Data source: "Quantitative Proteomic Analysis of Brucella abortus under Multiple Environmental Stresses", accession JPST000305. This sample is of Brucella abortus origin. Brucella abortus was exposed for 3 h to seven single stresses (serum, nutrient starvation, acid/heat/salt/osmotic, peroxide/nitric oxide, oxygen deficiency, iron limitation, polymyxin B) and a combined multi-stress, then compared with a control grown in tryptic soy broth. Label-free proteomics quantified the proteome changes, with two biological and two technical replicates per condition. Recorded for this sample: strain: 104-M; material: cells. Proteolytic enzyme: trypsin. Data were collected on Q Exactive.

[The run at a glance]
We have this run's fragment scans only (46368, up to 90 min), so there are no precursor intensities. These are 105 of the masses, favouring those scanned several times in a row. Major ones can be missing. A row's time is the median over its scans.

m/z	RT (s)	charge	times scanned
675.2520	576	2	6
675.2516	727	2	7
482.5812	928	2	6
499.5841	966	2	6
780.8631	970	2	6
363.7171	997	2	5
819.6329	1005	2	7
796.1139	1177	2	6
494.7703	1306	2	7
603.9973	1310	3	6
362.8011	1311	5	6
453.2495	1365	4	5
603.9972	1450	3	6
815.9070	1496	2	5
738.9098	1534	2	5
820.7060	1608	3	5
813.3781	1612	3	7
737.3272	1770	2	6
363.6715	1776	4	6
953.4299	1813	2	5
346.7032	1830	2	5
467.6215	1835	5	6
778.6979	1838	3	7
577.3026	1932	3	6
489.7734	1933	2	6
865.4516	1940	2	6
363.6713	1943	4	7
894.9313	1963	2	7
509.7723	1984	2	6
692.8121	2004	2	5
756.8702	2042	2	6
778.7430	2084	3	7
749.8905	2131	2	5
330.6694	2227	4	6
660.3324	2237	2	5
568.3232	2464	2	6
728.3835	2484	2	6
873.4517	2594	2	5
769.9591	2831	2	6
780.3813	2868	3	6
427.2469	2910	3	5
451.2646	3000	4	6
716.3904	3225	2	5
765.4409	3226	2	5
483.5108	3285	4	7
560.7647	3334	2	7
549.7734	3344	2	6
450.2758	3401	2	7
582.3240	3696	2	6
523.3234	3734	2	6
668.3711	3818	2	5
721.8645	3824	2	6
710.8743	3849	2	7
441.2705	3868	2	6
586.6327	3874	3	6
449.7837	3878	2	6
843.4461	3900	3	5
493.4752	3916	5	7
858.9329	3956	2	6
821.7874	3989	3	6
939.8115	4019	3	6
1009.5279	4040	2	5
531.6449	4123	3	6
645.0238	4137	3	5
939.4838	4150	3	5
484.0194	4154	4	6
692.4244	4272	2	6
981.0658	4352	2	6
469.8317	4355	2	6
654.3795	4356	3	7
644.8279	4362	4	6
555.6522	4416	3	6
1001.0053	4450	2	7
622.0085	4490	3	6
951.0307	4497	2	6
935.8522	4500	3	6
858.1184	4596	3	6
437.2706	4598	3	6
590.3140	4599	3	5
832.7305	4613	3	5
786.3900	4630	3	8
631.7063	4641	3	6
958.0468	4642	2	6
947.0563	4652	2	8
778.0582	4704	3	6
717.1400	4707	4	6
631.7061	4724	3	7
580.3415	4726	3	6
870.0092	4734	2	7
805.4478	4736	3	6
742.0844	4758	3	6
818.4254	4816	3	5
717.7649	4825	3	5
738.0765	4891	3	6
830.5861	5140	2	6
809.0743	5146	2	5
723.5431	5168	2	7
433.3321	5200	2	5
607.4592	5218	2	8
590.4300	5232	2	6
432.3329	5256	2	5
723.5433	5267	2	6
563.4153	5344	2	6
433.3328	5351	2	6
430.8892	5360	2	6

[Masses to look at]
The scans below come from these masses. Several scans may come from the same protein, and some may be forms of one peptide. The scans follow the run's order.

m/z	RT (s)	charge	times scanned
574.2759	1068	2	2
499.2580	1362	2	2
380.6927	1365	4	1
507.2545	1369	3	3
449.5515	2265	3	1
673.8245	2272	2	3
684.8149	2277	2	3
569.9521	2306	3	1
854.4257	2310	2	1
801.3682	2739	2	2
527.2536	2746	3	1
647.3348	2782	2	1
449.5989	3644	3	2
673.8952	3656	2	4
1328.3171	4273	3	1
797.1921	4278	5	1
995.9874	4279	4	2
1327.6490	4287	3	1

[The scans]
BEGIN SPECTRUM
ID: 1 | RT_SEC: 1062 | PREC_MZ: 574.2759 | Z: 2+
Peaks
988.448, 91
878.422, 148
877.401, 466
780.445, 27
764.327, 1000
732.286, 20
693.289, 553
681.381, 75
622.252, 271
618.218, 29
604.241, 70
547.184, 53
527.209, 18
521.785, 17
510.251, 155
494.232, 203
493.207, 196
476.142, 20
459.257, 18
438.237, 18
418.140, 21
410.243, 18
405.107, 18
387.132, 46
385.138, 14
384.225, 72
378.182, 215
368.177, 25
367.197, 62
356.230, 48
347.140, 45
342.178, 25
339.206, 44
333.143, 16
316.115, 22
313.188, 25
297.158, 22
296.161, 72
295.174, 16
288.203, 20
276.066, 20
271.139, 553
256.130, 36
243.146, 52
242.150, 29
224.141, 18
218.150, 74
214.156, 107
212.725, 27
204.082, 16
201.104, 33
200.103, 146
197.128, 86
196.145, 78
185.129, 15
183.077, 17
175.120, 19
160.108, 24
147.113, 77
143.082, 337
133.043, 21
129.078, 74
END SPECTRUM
Likeliest peptide: AAQIAAEDC[Carbamidomethyl]AK
How sure: 99%
Protein: Small ribosomal subunit protein uS11 (rpsK, Q57CT1)
Labelled peaks: 147.113 = y_1 | 218.150 = y_2 | 378.182 = y_3 | 493.207 = y_4 | 622.252 = y_5 | 693.289 = y_6 | 764.327 = y_7 | 143.082 = b_2 | 271.139 = b_3 | 384.225 = b_4 | 604.241 = y_5-H2O | 988.448 = y_9-NH3 | 494.232 = y_9-H2O 2+ | 367.197 = b_4-NH3 | 438.237 = b_5-NH3 | 243.146 = a_3 | 356.230 = a_4 | 185.129 = int(IA) | 200.103 = int(AQ) | 214.156 = int(QI-CO) | 242.150 = int(QI) | 276.066 = int(DC[Carbamidomethyl]) | 313.188 = int(AQI) | 316.115 = int(AED) | 405.107 = int(EDC[Carbamidomethyl]) | 476.142 = int(AEDC[Carbamidomethyl]) | 133.043 = immonium C(cam) | 201.104 = int(AQ) isotope

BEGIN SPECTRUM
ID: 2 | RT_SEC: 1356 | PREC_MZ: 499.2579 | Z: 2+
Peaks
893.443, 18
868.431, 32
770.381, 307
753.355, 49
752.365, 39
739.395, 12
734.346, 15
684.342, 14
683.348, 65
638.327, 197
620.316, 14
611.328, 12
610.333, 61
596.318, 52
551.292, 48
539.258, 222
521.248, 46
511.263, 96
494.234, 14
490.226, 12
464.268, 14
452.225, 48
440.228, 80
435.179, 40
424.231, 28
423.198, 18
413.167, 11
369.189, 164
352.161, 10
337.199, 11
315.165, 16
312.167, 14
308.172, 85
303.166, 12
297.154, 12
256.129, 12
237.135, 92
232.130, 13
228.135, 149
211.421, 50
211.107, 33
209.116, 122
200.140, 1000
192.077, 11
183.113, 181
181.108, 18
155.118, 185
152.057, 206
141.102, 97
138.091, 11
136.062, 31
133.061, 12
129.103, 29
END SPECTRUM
Likeliest peptide: NISSGVAHVN
How sure: 99%
Protein: Small ribosomal subunit protein uS11 (rpsK, Q57CT1)
Labelled peaks: 133.061 = y_1 | 232.130 = y_2 | 369.189 = y_3 | 440.228 = y_4 | 596.318 = y_6 | 683.348 = y_7 | 770.381 = y_8 | 228.135 = b_2 | 315.165 = b_3 | 352.161 = y_3-NH3 | 423.198 = y_4-NH3 | 752.365 = y_8-H2O | 753.355 = y_8-NH3 | 211.107 = b_2-NH3 | 297.154 = b_3-H2O | 424.231 = b_9-H2O 2+ | 200.140 = a_2 | 237.135 = int(HV) | 308.172 = int(VAH)

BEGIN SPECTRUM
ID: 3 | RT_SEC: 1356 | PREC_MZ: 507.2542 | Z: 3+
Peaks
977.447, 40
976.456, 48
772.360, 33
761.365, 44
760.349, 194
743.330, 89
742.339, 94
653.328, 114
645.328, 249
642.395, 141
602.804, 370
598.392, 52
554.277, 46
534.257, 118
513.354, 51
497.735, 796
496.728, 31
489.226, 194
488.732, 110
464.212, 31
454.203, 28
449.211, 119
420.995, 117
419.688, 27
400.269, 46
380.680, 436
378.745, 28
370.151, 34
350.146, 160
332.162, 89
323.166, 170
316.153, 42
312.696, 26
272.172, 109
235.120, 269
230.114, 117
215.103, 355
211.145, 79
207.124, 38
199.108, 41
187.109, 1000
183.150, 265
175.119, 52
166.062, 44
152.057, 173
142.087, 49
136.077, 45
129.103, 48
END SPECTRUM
Likeliest peptide: DVTPIPHN[Deamidated]GC[Carbamidomethyl]RPR
How sure: 99%
Protein: Small ribosomal subunit protein uS11 (rpsK, Q57CT1)
Labelled peaks: 175.119 = y_1 | 272.172 = y_2 | 645.328 = y_5 | 323.166 = y_5 2+ | 760.349 = y_6 | 380.680 = y_6 2+ | 449.211 = y_7 2+ | 497.735 = y_8 2+ | 554.277 = y_9 2+ | 602.804 = y_10 2+ | 653.328 = y_11 2+ | 215.103 = b_2 | 316.153 = b_3 | 743.330 = y_6-NH3 | 977.447 = y_8-NH3 | 489.226 = y_8-NH3 2+ | 187.109 = a_2 | 183.150 = int(PI-CO) | 199.108 = int(TP) | 207.124 = int(PH-CO) | 211.145 = int(PI) | 235.120 = int(PH) | 350.146 = int(PHN[Deamidated])

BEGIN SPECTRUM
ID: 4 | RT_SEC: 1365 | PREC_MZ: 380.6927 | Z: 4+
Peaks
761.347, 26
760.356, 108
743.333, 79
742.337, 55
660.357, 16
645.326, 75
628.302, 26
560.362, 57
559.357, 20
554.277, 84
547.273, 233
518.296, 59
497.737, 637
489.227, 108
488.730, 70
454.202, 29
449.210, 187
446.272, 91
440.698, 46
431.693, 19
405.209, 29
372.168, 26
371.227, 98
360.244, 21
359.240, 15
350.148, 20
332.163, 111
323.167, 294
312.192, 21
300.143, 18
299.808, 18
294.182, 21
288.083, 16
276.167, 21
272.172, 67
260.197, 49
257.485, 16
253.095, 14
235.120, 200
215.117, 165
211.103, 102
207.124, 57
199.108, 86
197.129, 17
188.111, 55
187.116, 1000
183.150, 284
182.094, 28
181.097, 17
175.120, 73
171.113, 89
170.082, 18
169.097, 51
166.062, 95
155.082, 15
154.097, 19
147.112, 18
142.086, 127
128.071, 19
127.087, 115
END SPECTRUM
Same neutral mass as scan 3, in a different charge state and at about the same time. Recurring here: that scan's y_1, y_2, y_5, y_5 2+, y_6, y_7 2+, y_8 2+ and y_9 2+.
Likeliest peptide: DVTPIPHN[Deamidated]GC[Carbamidomethyl]RPR
How sure: 99%
Protein: Small ribosomal subunit protein uS11 (rpsK, Q57CT1)
Labelled peaks: 175.120 = y_1 | 272.172 = y_2 | 645.326 = y_5 | 323.167 = y_5 2+ | 760.356 = y_6 | 449.210 = y_7 2+ | 299.808 = y_7 3+ | 497.737 = y_8 2+ | 332.163 = y_8 3+ | 554.277 = y_9 2+ | 628.302 = y_5-NH3 | 743.333 = y_6-NH3 | 372.168 = y_6-NH3 2+ | 440.698 = y_7-NH3 2+ | 489.227 = y_8-NH3 2+ | 294.182 = int(TPI-H2O) | 312.192 = int(TPI) | 350.148 = int(PHN[Deamidated]) | 300.143 = y_7 3+ isotope

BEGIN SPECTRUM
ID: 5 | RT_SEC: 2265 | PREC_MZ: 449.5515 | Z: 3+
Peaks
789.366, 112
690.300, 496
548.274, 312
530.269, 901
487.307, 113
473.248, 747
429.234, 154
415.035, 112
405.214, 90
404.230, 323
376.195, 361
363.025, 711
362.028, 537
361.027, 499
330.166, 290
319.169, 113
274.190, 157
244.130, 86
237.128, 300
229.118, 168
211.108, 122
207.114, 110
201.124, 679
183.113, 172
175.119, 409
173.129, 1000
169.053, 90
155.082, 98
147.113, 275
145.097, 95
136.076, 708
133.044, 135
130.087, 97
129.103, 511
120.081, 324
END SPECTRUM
Likeliest peptide: SLEVEVC[Carbamidomethyl]GPGSGR
How sure: 99%
Protein: Small ribosomal subunit protein uS11 (rpsK, Q57CT1)
Labelled peaks: 175.119 = y_1 | 376.195 = y_4 | 473.248 = y_5 | 237.128 = y_5 2+ | 530.269 = y_6 | 690.300 = y_7 | 789.366 = y_8 | 201.124 = b_2 | 330.166 = b_3 | 429.234 = b_4 | 183.113 = b_2-H2O | 173.129 = a_2 | 155.082 = int(GP) | 211.108 = int(EV-H2O) | 229.118 = int(EV) | 133.044 = immonium C(cam)

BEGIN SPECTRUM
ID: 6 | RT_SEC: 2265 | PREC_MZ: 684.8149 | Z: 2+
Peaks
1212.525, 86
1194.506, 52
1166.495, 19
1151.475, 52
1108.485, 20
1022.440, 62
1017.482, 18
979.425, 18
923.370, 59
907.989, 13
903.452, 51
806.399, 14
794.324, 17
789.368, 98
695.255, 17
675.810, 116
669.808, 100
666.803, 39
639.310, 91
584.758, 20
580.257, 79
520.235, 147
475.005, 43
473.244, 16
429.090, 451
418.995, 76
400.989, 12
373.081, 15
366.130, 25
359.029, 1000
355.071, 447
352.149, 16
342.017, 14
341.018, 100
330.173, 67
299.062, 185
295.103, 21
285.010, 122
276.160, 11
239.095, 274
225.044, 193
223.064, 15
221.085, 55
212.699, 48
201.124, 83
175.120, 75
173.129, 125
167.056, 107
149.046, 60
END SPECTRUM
Likeliest peptide: SLEVEVC[Carbamidomethyl]GPGSGR with a sodium ion in place of a proton (+21.982 Da); the site is not settled
How sure: 40%
Protein: Small ribosomal subunit protein uS11 (rpsK, Q57CT1), if the peptide is right
Labelled peaks: 175.120 = y_1 | 473.244 = y_5 | 789.368 = y_8 | 1017.482 = y_10 | 584.758 = y_11 2+ | 201.124 = b_2 | 352.149 = b_3 | 580.257 = b_5 | 1194.506 = b_12 | 1151.475 = y_11-NH3 | 173.129 = a_2 | 675.810 = prec-H2O 2+

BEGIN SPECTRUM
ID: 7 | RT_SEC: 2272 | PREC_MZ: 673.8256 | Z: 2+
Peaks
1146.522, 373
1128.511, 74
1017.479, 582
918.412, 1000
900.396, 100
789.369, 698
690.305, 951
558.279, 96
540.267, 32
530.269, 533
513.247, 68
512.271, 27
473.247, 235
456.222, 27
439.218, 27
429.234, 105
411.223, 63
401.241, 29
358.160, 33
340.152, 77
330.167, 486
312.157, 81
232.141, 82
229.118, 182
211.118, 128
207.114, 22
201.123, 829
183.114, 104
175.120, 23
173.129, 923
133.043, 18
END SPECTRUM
The same neutral mass as scan 5, in a different charge state and at about the same time. Shared peaks include scan 5's b_2, b_3, b_4, y_1, y_5, y_6, y_7 and y_8.
Likeliest peptide: SLEVEVC[Carbamidomethyl]GPGSGR
How sure: 99%
Protein: Small ribosomal subunit protein uS11 (rpsK, Q57CT1)
Labelled peaks: 175.120 = y_1 | 232.141 = y_2 | 473.247 = y_5 | 530.269 = y_6 | 690.305 = y_7 | 789.369 = y_8 | 918.412 = y_9 | 1017.479 = y_10 | 1146.522 = y_11 | 201.123 = b_2 | 330.167 = b_3 | 429.234 = b_4 | 558.279 = b_5 | 456.222 = y_5-NH3 | 513.247 = y_6-NH3 | 900.396 = y_9-H2O | 1128.511 = y_11-H2O | 183.114 = b_2-H2O | 312.157 = b_3-H2O | 411.223 = b_4-H2O | 540.267 = b_5-H2O | 173.129 = a_2 | 401.241 = a_4 | 229.118 = int(EV) | 340.152 = int(EVE-H2O) | 358.160 = int(EVE) | 133.043 = immonium C(cam)

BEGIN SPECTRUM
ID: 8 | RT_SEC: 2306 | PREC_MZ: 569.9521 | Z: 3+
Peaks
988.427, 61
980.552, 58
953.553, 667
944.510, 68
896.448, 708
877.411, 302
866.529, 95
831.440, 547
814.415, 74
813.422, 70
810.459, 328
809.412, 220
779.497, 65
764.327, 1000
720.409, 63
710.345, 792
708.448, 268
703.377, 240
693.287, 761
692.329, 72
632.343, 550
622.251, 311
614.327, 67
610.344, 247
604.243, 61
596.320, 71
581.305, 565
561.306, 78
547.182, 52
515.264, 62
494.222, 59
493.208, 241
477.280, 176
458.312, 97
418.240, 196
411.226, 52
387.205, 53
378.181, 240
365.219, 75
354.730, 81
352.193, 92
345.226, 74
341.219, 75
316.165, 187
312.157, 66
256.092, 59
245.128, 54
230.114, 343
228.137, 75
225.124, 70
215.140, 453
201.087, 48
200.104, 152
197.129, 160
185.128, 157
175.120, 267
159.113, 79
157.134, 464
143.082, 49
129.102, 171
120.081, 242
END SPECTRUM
Against scan 1, the neutral mass is about 560.30 Da heavier. Shared peaks include scan 1's y_3, y_4, y_5, y_6 and y_7. Moved by the same mass: that scan's b_2 to 703.377 (b_7 here), b_3 to 831.440 (b_8 here).
Likeliest peptide: KSTPFAAQIAAEDC[Carbamidomethyl]AK
How sure: 99%
Protein: Small ribosomal subunit protein uS11 (rpsK, Q57CT1)
Labelled peaks: 378.181 = y_3 | 493.208 = y_4 | 622.251 = y_5 | 693.287 = y_6 | 764.327 = y_7 | 877.411 = y_8 | 561.306 = b_5 | 632.343 = b_6 | 703.377 = b_7 | 352.193 = b_7 2+ | 831.440 = b_8 | 129.102 = y_1-H2O | 604.243 = y_5-H2O | 614.327 = b_6-H2O | 813.422 = b_8-H2O | 814.415 = b_8-NH3 | 316.165 = int(PFA) | 387.205 = int(PFAA) | 515.264 = int(PFAAQ) | 120.081 = immonium F
Probable co-eluting peptide: AISSAHIIGIR/2 at m/z 569.34, with 175.120 = y_1 | 185.128 = b_2 | 345.226 = y_3 | 458.312 = y_4 | 708.448 = y_6 | 866.529 = y_8 | 953.553 = y_9

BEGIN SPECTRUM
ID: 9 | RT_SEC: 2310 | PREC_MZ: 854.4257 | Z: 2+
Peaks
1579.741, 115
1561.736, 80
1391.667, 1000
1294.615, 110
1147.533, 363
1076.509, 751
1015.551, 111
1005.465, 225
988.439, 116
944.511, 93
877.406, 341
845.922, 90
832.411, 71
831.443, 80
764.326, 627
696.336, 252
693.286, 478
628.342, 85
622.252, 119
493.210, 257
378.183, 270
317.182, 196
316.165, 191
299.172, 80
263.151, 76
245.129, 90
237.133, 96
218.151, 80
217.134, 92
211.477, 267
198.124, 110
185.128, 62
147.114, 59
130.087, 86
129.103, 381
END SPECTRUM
Same neutral mass as scan 8, at another charge and at about the same time. The peaks in common include scan 8's b_8, y_3, y_4, y_5, y_6, y_7 and y_8.
Likeliest peptide: KSTPFAAQIAAEDC[Carbamidomethyl]AK
How sure: 99%
Protein: Small ribosomal subunit protein uS11 (rpsK, Q57CT1)
Labelled peaks: 147.114 = y_1 | 218.151 = y_2 | 378.183 = y_3 | 493.210 = y_4 | 622.252 = y_5 | 693.286 = y_6 | 764.326 = y_7 | 877.406 = y_8 | 1005.465 = y_9 | 1076.509 = y_10 | 1147.533 = y_11 | 1294.615 = y_12 | 1391.667 = y_13 | 696.336 = y_13 2+ | 1579.741 = y_15 | 317.182 = b_3 | 831.443 = b_8 | 944.511 = b_9 | 1015.551 = b_10 | 1561.736 = b_15 | 129.103 = y_1-H2O | 130.087 = y_1-NH3 | 988.439 = y_9-NH3 | 198.124 = b_2-H2O | 299.172 = b_3-H2O | 845.922 = prec-NH3 2+ | 185.128 = int(IA) | 217.134 = int(PF-CO) | 245.129 = int(PF) | 316.165 = int(PFA)

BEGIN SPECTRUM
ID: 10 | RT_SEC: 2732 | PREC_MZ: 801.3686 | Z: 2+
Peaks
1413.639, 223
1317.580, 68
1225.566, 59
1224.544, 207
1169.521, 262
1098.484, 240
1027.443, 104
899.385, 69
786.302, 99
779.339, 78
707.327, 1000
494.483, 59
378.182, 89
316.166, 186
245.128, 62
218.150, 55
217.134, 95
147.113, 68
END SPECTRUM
Compared with scan 9, this peptide measures about 106.11 Da lighter. The peaks in common include that scan's y_1, y_2 and y_3.
Likeliest peptide: STPFAAQIAAEDC[Carbamidomethyl]AK, carrying a sodium ion in place of a proton (+21.982 Da) at an undetermined site
How sure: 90%
Protein: Small ribosomal subunit protein uS11 (rpsK, Q57CT1)
Labelled peaks: 147.113 = y_1 | 218.150 = y_2 | 378.182 = y_3 | 786.302 = y_7 | 899.385 = y_8 | 1027.443 = y_9 | 1098.484 = y_10 | 1169.521 = y_11 | 1413.639 = y_13 | 707.327 = y_13 2+ | 1224.544 = b_12 | 217.134 = int(PF-CO) | 245.128 = int(PF) | 316.166 = int(PFA)

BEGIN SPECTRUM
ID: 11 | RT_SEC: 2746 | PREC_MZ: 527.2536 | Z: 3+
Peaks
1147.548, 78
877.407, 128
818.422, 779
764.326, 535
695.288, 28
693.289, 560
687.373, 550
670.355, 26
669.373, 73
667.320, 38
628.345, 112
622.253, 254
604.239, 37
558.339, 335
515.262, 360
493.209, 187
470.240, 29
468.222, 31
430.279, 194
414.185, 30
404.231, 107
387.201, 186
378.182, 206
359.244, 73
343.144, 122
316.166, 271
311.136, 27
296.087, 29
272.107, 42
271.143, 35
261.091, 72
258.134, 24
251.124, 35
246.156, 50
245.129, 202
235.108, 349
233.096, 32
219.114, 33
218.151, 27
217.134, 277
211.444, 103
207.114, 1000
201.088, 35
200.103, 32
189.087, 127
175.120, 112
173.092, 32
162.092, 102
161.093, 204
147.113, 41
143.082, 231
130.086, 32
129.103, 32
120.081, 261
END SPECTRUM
Against scan 10, the neutral mass is about 21.98 Da lighter. The peaks in common include scan 10's y_1, y_2 and y_3. Moved by the same mass: scan 10's y_7 to 764.326, y_8 to 877.407, y_11 to 1147.548.
Likeliest peptide: STPFAAQIAAEDC[Carbamidomethyl]AK
How sure: 99%
Protein: Small ribosomal subunit protein uS11 (rpsK, Q57CT1)
Labelled peaks: 147.113 = y_1 | 218.151 = y_2 | 378.182 = y_3 | 493.209 = y_4 | 622.253 = y_5 | 693.289 = y_6 | 764.326 = y_7 | 877.407 = y_8 | 1147.548 = y_11 | 189.087 = b_2 | 129.103 = y_1-H2O | 130.086 = y_1-NH3 | 604.239 = y_5-H2O | 161.093 = a_2 | 271.143 = int(AAQ) | 316.166 = int(PFA) | 387.201 = int(PFAA) | 515.262 = int(PFAAQ) | 628.345 = int(PFAAQI) | 120.081 = immonium F
Probable co-eluting peptide: SFMEQALAR/2 at m/z 526.76, with 175.120 = y_1 | 235.108 = b_2 | 246.156 = y_2 | 359.244 = y_3 | 430.279 = y_4 | 558.339 = y_5 | 818.422 = y_7

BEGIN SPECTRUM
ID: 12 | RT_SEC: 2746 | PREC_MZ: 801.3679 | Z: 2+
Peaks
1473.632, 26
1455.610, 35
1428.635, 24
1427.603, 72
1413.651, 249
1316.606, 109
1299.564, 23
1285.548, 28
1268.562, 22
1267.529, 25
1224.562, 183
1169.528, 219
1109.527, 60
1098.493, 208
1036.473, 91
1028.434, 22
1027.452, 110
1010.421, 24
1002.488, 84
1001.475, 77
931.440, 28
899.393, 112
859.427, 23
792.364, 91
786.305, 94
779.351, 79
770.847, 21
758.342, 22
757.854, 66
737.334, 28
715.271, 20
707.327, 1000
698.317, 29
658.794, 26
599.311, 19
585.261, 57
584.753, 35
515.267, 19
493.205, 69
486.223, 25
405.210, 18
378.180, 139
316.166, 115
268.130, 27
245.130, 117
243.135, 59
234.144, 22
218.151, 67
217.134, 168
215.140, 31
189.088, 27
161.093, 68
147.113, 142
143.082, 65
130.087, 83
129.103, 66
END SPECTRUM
Same precursor as scan 10 and at about the same time. The peaks in common include scan 10's y_3, y_7, y_8, y_9, y_10, y_11, y_13 and y_13 2+.
Likeliest peptide: STPFAAQIAAEDC[Carbamidomethyl]AK, carrying a sodium ion in place of a proton (+21.982 Da) at an undetermined site
How sure: 90%
Protein: Small ribosomal subunit protein uS11 (rpsK, Q57CT1)
Labelled peaks: 147.113 = y_1 | 218.151 = y_2 | 378.180 = y_3 | 493.205 = y_4 | 715.271 = y_6 | 786.305 = y_7 | 899.393 = y_8 | 1027.452 = y_9 | 1098.493 = y_10 | 1169.528 = y_11 | 585.261 = y_11 2+ | 1316.606 = y_12 | 658.794 = y_12 2+ | 1413.651 = y_13 | 707.327 = y_13 2+ | 757.854 = y_14 2+ | 189.088 = b_2 | 1109.527 = b_11 | 1224.562 = b_12 | 1455.610 = b_14 | 129.103 = y_1-H2O | 130.087 = y_1-NH3 | 1010.421 = y_9-NH3 | 1299.564 = y_12-NH3 | 698.317 = y_13-H2O 2+ | 268.130 = b_3-H2O | 161.093 = a_2 | 792.364 = prec-H2O 2+ | 143.082 = int(AA) | 217.134 = int(PF-CO) | 245.130 = int(PF) | 316.166 = int(PFA) | 515.267 = int(PFAAQ)

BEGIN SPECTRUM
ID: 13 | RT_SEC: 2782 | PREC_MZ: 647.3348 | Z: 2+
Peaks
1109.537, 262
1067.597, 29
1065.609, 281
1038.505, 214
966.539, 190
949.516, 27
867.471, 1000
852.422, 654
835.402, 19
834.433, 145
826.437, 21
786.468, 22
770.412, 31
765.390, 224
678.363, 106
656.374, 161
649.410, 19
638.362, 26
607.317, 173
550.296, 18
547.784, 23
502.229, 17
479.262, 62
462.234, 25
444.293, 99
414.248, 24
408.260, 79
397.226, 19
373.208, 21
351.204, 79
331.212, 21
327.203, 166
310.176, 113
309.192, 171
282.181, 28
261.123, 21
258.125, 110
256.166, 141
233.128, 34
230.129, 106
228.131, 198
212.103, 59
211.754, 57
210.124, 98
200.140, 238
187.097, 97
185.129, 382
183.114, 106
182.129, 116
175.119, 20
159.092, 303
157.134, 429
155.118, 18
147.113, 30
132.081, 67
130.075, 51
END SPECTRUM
Likeliest peptide: AIAWSSAGAQGFK
How sure: 99%
Protein: Small ribosomal subunit protein uS11 (rpsK, Q57CT1)
Labelled peaks: 147.113 = y_1 | 351.204 = y_3 | 479.262 = y_4 | 550.296 = y_5 | 607.317 = y_6 | 678.363 = y_7 | 765.390 = y_8 | 852.422 = y_9 | 1038.505 = y_10 | 1109.537 = y_11 | 185.129 = b_2 | 256.166 = b_3 | 462.234 = y_4-NH3 | 835.402 = y_9-NH3 | 157.134 = a_2 | 230.129 = int(AW-CO) | 258.125 = int(AW) | 159.092 = immonium W

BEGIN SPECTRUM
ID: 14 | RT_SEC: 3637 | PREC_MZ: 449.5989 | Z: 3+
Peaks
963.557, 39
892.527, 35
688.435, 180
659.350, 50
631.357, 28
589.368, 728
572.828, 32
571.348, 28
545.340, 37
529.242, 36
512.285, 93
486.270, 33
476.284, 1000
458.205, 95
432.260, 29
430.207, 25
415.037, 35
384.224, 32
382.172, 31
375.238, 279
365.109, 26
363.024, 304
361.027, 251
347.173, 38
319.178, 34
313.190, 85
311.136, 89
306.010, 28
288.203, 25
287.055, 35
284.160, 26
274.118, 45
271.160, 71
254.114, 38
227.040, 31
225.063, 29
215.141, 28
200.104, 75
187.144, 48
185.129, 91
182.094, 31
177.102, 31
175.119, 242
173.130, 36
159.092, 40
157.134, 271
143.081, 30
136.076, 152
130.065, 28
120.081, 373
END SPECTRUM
Likeliest peptide: ALQAAGFVITSIR
How sure: 99%
Protein: Small ribosomal subunit protein uS11 (rpsK, Q57CT1)
Labelled peaks: 175.119 = y_1 | 288.203 = y_2 | 375.238 = y_3 | 476.284 = y_4 | 589.368 = y_5 | 688.435 = y_6 | 892.527 = y_8 | 963.557 = y_9 | 185.129 = b_2 | 313.190 = b_3 | 384.224 = b_4 | 512.285 = b_6 | 659.350 = b_7 | 572.828 = y_11-H2O 2+ | 157.134 = a_2 | 631.357 = a_7 | 143.081 = int(AA) | 187.144 = int(IT-CO) | 200.104 = int(QA) | 215.141 = int(IT) | 347.173 = int(AAGF) | 120.081 = immonium F

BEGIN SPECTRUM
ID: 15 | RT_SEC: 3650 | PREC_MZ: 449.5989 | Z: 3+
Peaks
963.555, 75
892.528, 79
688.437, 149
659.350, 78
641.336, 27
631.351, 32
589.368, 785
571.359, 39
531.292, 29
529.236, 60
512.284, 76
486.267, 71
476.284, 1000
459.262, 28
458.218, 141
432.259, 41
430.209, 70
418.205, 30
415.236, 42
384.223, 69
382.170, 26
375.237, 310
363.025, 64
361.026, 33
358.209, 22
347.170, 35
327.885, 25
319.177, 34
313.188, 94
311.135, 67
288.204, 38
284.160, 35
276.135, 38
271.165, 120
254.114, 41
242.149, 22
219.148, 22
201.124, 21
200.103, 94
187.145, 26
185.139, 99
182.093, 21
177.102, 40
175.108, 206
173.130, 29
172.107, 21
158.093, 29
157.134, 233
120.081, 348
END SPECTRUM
The same precursor as scan 14 and at about the same time. The peaks in common include that scan's b_6, b_7, y_2, y_3, y_4, y_5, y_6 and y_8.
Likeliest peptide: ALQAAGFVITSIR
How sure: 98%
Protein: Small ribosomal subunit protein uS11 (rpsK, Q57CT1)
Labelled peaks: 288.204 = y_2 | 375.237 = y_3 | 476.284 = y_4 | 589.368 = y_5 | 688.437 = y_6 | 892.528 = y_8 | 313.188 = b_3 | 384.223 = b_4 | 512.284 = b_6 | 659.350 = b_7 | 158.093 = y_1-NH3 | 358.209 = y_3-NH3 | 459.262 = y_4-NH3 | 571.359 = y_5-H2O | 641.336 = b_7-H2O | 157.134 = a_2 | 172.107 = int(QA-CO) | 173.130 = int(SI-CO) | 200.103 = int(QA) | 201.124 = int(SI) | 242.149 = int(LQ) | 276.135 = int(AGF) | 347.170 = int(AAGF) | 120.081 = immonium F

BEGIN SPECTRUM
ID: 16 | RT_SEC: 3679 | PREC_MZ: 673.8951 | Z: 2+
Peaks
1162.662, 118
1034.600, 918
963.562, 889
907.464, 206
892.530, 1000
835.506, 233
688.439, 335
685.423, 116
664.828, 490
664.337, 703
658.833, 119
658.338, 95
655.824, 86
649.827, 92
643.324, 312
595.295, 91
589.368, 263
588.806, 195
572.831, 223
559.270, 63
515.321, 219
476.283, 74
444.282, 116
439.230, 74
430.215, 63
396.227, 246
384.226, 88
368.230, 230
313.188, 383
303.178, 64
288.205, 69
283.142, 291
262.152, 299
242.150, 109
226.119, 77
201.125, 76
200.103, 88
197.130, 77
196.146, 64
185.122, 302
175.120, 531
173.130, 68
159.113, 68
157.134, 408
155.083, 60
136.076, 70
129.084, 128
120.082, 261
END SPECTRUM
Same neutral mass as scan 14, at another charge. The peaks in common include that scan's b_4, y_1, y_2, y_4, y_5, y_6, y_8 and y_9.
Likeliest peptide: ALQAAGFVITSIR
How sure: 99%
Protein: Small ribosomal subunit protein uS11 (rpsK, Q57CT1)
Labelled peaks: 175.120 = y_1 | 288.205 = y_2 | 476.283 = y_4 | 589.368 = y_5 | 688.439 = y_6 | 835.506 = y_7 | 892.530 = y_8 | 963.562 = y_9 | 1034.600 = y_10 | 1162.662 = y_11 | 313.188 = b_3 | 384.226 = b_4 | 572.831 = y_11-H2O 2+ | 157.134 = a_2 | 173.130 = int(SI-CO) | 200.103 = int(QA) | 201.125 = int(SI) | 242.150 = int(LQ) | 120.082 = immonium F

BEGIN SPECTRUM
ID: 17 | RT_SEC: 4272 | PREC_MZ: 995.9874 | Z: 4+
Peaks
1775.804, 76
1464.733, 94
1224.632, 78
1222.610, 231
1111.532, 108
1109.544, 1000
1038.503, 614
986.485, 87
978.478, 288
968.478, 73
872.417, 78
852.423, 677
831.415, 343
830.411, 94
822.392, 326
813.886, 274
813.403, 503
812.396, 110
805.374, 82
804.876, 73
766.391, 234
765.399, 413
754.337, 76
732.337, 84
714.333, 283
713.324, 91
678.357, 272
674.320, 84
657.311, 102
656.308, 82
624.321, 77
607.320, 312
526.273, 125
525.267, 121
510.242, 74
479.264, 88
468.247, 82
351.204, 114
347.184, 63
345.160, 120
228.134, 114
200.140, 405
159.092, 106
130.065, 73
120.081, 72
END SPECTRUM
Relative to scan 13, this peptide measures about 2687.27 Da heavier. Shared peaks include that scan's y_3, y_4, y_6, y_7, y_8, y_9, y_10 and y_11.
Likeliest peptide: NISSGVAHVNSTFNNTMITITDAQGNAIAWSSAGAQGFK
How sure: 90%
Protein: Small ribosomal subunit protein uS11 (rpsK, Q57CT1)
Labelled peaks: 351.204 = y_3 | 479.264 = y_4 | 607.320 = y_6 | 678.357 = y_7 | 765.399 = y_8 | 852.423 = y_9 | 1038.503 = y_10 | 1109.544 = y_11 | 1222.610 = y_12 | 1464.733 = y_15 | 228.134 = b_2 | 766.391 = b_8 | 822.392 = b_16 2+ | 813.403 = b_16-H2O 2+ | 813.886 = b_16-NH3 2+ | 200.140 = a_2 | 120.081 = immonium F | 159.092 = immonium W

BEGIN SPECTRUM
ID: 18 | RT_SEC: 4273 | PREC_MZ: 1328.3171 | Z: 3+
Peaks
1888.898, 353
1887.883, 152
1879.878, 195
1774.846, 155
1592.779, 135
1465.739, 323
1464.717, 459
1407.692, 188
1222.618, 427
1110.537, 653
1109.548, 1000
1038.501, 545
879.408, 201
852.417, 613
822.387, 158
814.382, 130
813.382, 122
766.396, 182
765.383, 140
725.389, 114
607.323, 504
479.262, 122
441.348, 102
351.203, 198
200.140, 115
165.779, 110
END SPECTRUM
Likeliest peptide: NISSGVAHVNSTFNNTMITITDAQGNAIAWSSAGAQGFK with an M+2 precursor
How sure: 90%
Protein: Small ribosomal subunit protein uS11 (rpsK, Q57CT1)
Labelled peaks: 351.203 = y_3 | 479.262 = y_4 | 607.323 = y_6 | 765.383 = y_8 | 852.417 = y_9 | 1038.501 = y_10 | 1109.548 = y_11 | 1222.618 = y_12 | 1407.692 = y_14 | 1464.717 = y_15 | 1592.779 = y_16 | 1879.878 = y_19 | 766.396 = b_8 | 822.387 = b_16 2+ | 1774.846 = b_17 | 1887.883 = b_18 | 813.382 = b_16-H2O 2+ | 879.408 = b_17-NH3 2+ | 200.140 = a_2 | 1888.898 = b_18 isotope

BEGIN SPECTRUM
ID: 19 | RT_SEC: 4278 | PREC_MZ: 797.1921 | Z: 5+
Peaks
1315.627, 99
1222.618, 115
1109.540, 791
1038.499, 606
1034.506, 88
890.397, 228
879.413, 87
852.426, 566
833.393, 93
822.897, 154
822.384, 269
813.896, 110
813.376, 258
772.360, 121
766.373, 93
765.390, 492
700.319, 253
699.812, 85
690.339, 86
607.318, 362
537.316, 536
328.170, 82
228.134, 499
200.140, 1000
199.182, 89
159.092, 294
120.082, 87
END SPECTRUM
Likeliest peptide: NISSGVAHVNSTFNNTMITITDAQGNAIAWSSAGAQGFK with an M+1 precursor
How sure: 45%
Other possibilities: NISSGVAHVN[Deamidated]STFNNTMITITDAQGNAIAWSSAGAQGFK [10%]
Protein: Small ribosomal subunit protein uS11 (rpsK, Q57CT1), if the peptide is right
Labelled peaks, assuming the first: 607.318 = y_6 | 765.390 = y_8 | 852.426 = y_9 | 1038.499 = y_10 | 1109.540 = y_11 | 1222.618 = y_12 | 228.134 = b_2 | 766.373 = b_8 | 822.384 = b_16 2+ | 813.376 = b_16-H2O 2+ | 879.413 = b_17-NH3 2+ | 200.140 = a_2 | 120.082 = immonium F | 159.092 = immonium W

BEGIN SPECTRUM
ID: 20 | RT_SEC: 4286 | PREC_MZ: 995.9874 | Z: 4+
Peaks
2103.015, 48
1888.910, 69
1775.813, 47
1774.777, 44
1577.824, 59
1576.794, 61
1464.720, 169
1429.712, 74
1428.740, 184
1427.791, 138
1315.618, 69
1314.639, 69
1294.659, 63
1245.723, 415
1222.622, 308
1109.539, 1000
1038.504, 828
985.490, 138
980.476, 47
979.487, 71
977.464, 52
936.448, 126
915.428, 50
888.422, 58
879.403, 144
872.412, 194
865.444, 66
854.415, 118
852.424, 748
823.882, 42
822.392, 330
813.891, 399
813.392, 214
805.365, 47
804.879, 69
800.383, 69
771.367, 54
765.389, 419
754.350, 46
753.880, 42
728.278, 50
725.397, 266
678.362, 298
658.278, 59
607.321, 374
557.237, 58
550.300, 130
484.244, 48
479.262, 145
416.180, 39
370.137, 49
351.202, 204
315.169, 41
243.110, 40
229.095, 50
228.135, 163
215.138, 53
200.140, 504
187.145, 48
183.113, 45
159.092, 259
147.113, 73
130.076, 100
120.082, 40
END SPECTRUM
The same precursor as scan 17 and at about the same time. The peaks in common include that scan's y_6, y_7, y_8, y_9, y_10, y_11, y_12 and y_15.
Likeliest peptide: NISSGVAHVNSTFNNTMITITDAQGNAIAWSSAGAQGFK
How sure: 90%
Protein: Small ribosomal subunit protein uS11 (rpsK, Q57CT1)
Labelled peaks: 147.113 = y_1 | 351.202 = y_3 | 479.262 = y_4 | 550.300 = y_5 | 607.321 = y_6 | 678.362 = y_7 | 765.389 = y_8 | 852.424 = y_9 | 1038.504 = y_10 | 1109.539 = y_11 | 1222.622 = y_12 | 1464.720 = y_15 | 228.135 = b_2 | 315.169 = b_3 | 865.444 = b_9 | 979.487 = b_10 | 1314.639 = b_13 | 822.392 = b_16 2+ | 813.392 = b_16-H2O 2+ | 879.403 = b_17-NH3 2+ | 200.140 = a_2 | 187.145 = int(IT-CO) | 215.138 = int(IT) | 229.095 = int(NN) | 243.110 = int(GNA) | 416.180 = int(TDAQ) | 120.082 = immonium F | 159.092 = immonium W | 813.891 = b_16-H2O 2+ isotope

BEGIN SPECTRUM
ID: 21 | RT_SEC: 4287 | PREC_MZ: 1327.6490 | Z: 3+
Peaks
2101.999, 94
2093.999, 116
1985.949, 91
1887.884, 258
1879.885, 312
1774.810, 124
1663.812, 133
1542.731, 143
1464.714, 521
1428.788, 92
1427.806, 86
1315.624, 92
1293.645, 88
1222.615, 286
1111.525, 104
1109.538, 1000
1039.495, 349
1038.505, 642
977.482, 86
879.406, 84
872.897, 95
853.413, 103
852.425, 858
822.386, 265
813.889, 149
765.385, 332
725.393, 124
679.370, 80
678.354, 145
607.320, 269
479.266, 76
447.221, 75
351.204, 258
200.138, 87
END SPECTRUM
The same neutral mass as scan 17, in a different charge state and at about the same time. The peaks in common include that scan's y_6, y_7, y_8, y_9, y_10, y_11, y_12 and y_15.
Likeliest peptide: NISSGVAHVNSTFNNTMITITDAQGNAIAWSSAGAQGFK
How sure: 90%
Protein: Small ribosomal subunit protein uS11 (rpsK, Q57CT1)
Labelled peaks: 351.204 = y_3 | 479.266 = y_4 | 607.320 = y_6 | 678.354 = y_7 | 765.385 = y_8 | 852.425 = y_9 | 1038.505 = y_10 | 1109.538 = y_11 | 1222.615 = y_12 | 1293.645 = y_13 | 1464.714 = y_15 | 1663.812 = y_17 | 1879.885 = y_19 | 2093.999 = y_21 | 1542.731 = b_15 | 822.386 = b_16 2+ | 1774.810 = b_17 | 1887.884 = b_18 | 2101.999 = b_20 | 813.889 = b_16-NH3 2+ | 879.406 = b_17-NH3 2+ | 200.138 = a_2

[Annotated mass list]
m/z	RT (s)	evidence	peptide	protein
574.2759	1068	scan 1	AAQIAAEDC[Carbamidomethyl]AK	rpsK
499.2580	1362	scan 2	NISSGVAHVN	rpsK
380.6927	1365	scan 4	DVTPIPHN[Deamidated]GC[Carbamidomethyl]RPR	rpsK
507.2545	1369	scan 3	DVTPIPHN[Deamidated]GC[Carbamidomethyl]RPR	rpsK
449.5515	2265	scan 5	SLEVEVC[Carbamidomethyl]GPGSGR	rpsK
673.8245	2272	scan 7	SLEVEVC[Carbamidomethyl]GPGSGR	rpsK
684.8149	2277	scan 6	SLEVEVC[Carbamidomethyl]GPGSGR, carrying a sodium ion in place of a proton (+21.982 Da) at an undetermined site (only a guess)	rpsK, if the peptide is right
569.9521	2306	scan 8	KSTPFAAQIAAEDC[Carbamidomethyl]AK	rpsK
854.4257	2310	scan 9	KSTPFAAQIAAEDC[Carbamidomethyl]AK	rpsK
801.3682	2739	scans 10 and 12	STPFAAQIAAEDC[Carbamidomethyl]AK with a sodium ion in place of a proton (+21.982 Da) (unlocalised)	rpsK
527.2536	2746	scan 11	STPFAAQIAAEDC[Carbamidomethyl]AK	rpsK
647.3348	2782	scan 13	AIAWSSAGAQGFK	rpsK
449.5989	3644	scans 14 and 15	ALQAAGFVITSIR	rpsK
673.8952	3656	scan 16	ALQAAGFVITSIR	rpsK
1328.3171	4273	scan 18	NISSGVAHVNSTFNNTMITITDAQGNAIAWSSAGAQGFK with an M+2 precursor	rpsK
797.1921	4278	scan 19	NISSGVAHVNSTFNNTMITITDAQGNAIAWSSAGAQGFK with an M+1 precursor (only a guess)	rpsK, if the peptide is right
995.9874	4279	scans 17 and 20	NISSGVAHVNSTFNNTMITITDAQGNAIAWSSAGAQGFK	rpsK
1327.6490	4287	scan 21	NISSGVAHVNSTFNNTMITITDAQGNAIAWSSAGAQGFK	rpsK

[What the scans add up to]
- Scans 1, 2, 3, 4, 5, 7, 8, 9, 10, 11, 12, 13, 14, 15, 16, 17, 18, 20 and 21: 9 peptides of Small ribosomal subunit protein uS11 (rpsK, Q57CT1). These scans cover residues 15-53, 57-72, 81-93 and 99-124 of its 129 residues. Scans 6 and 19 may belong here too.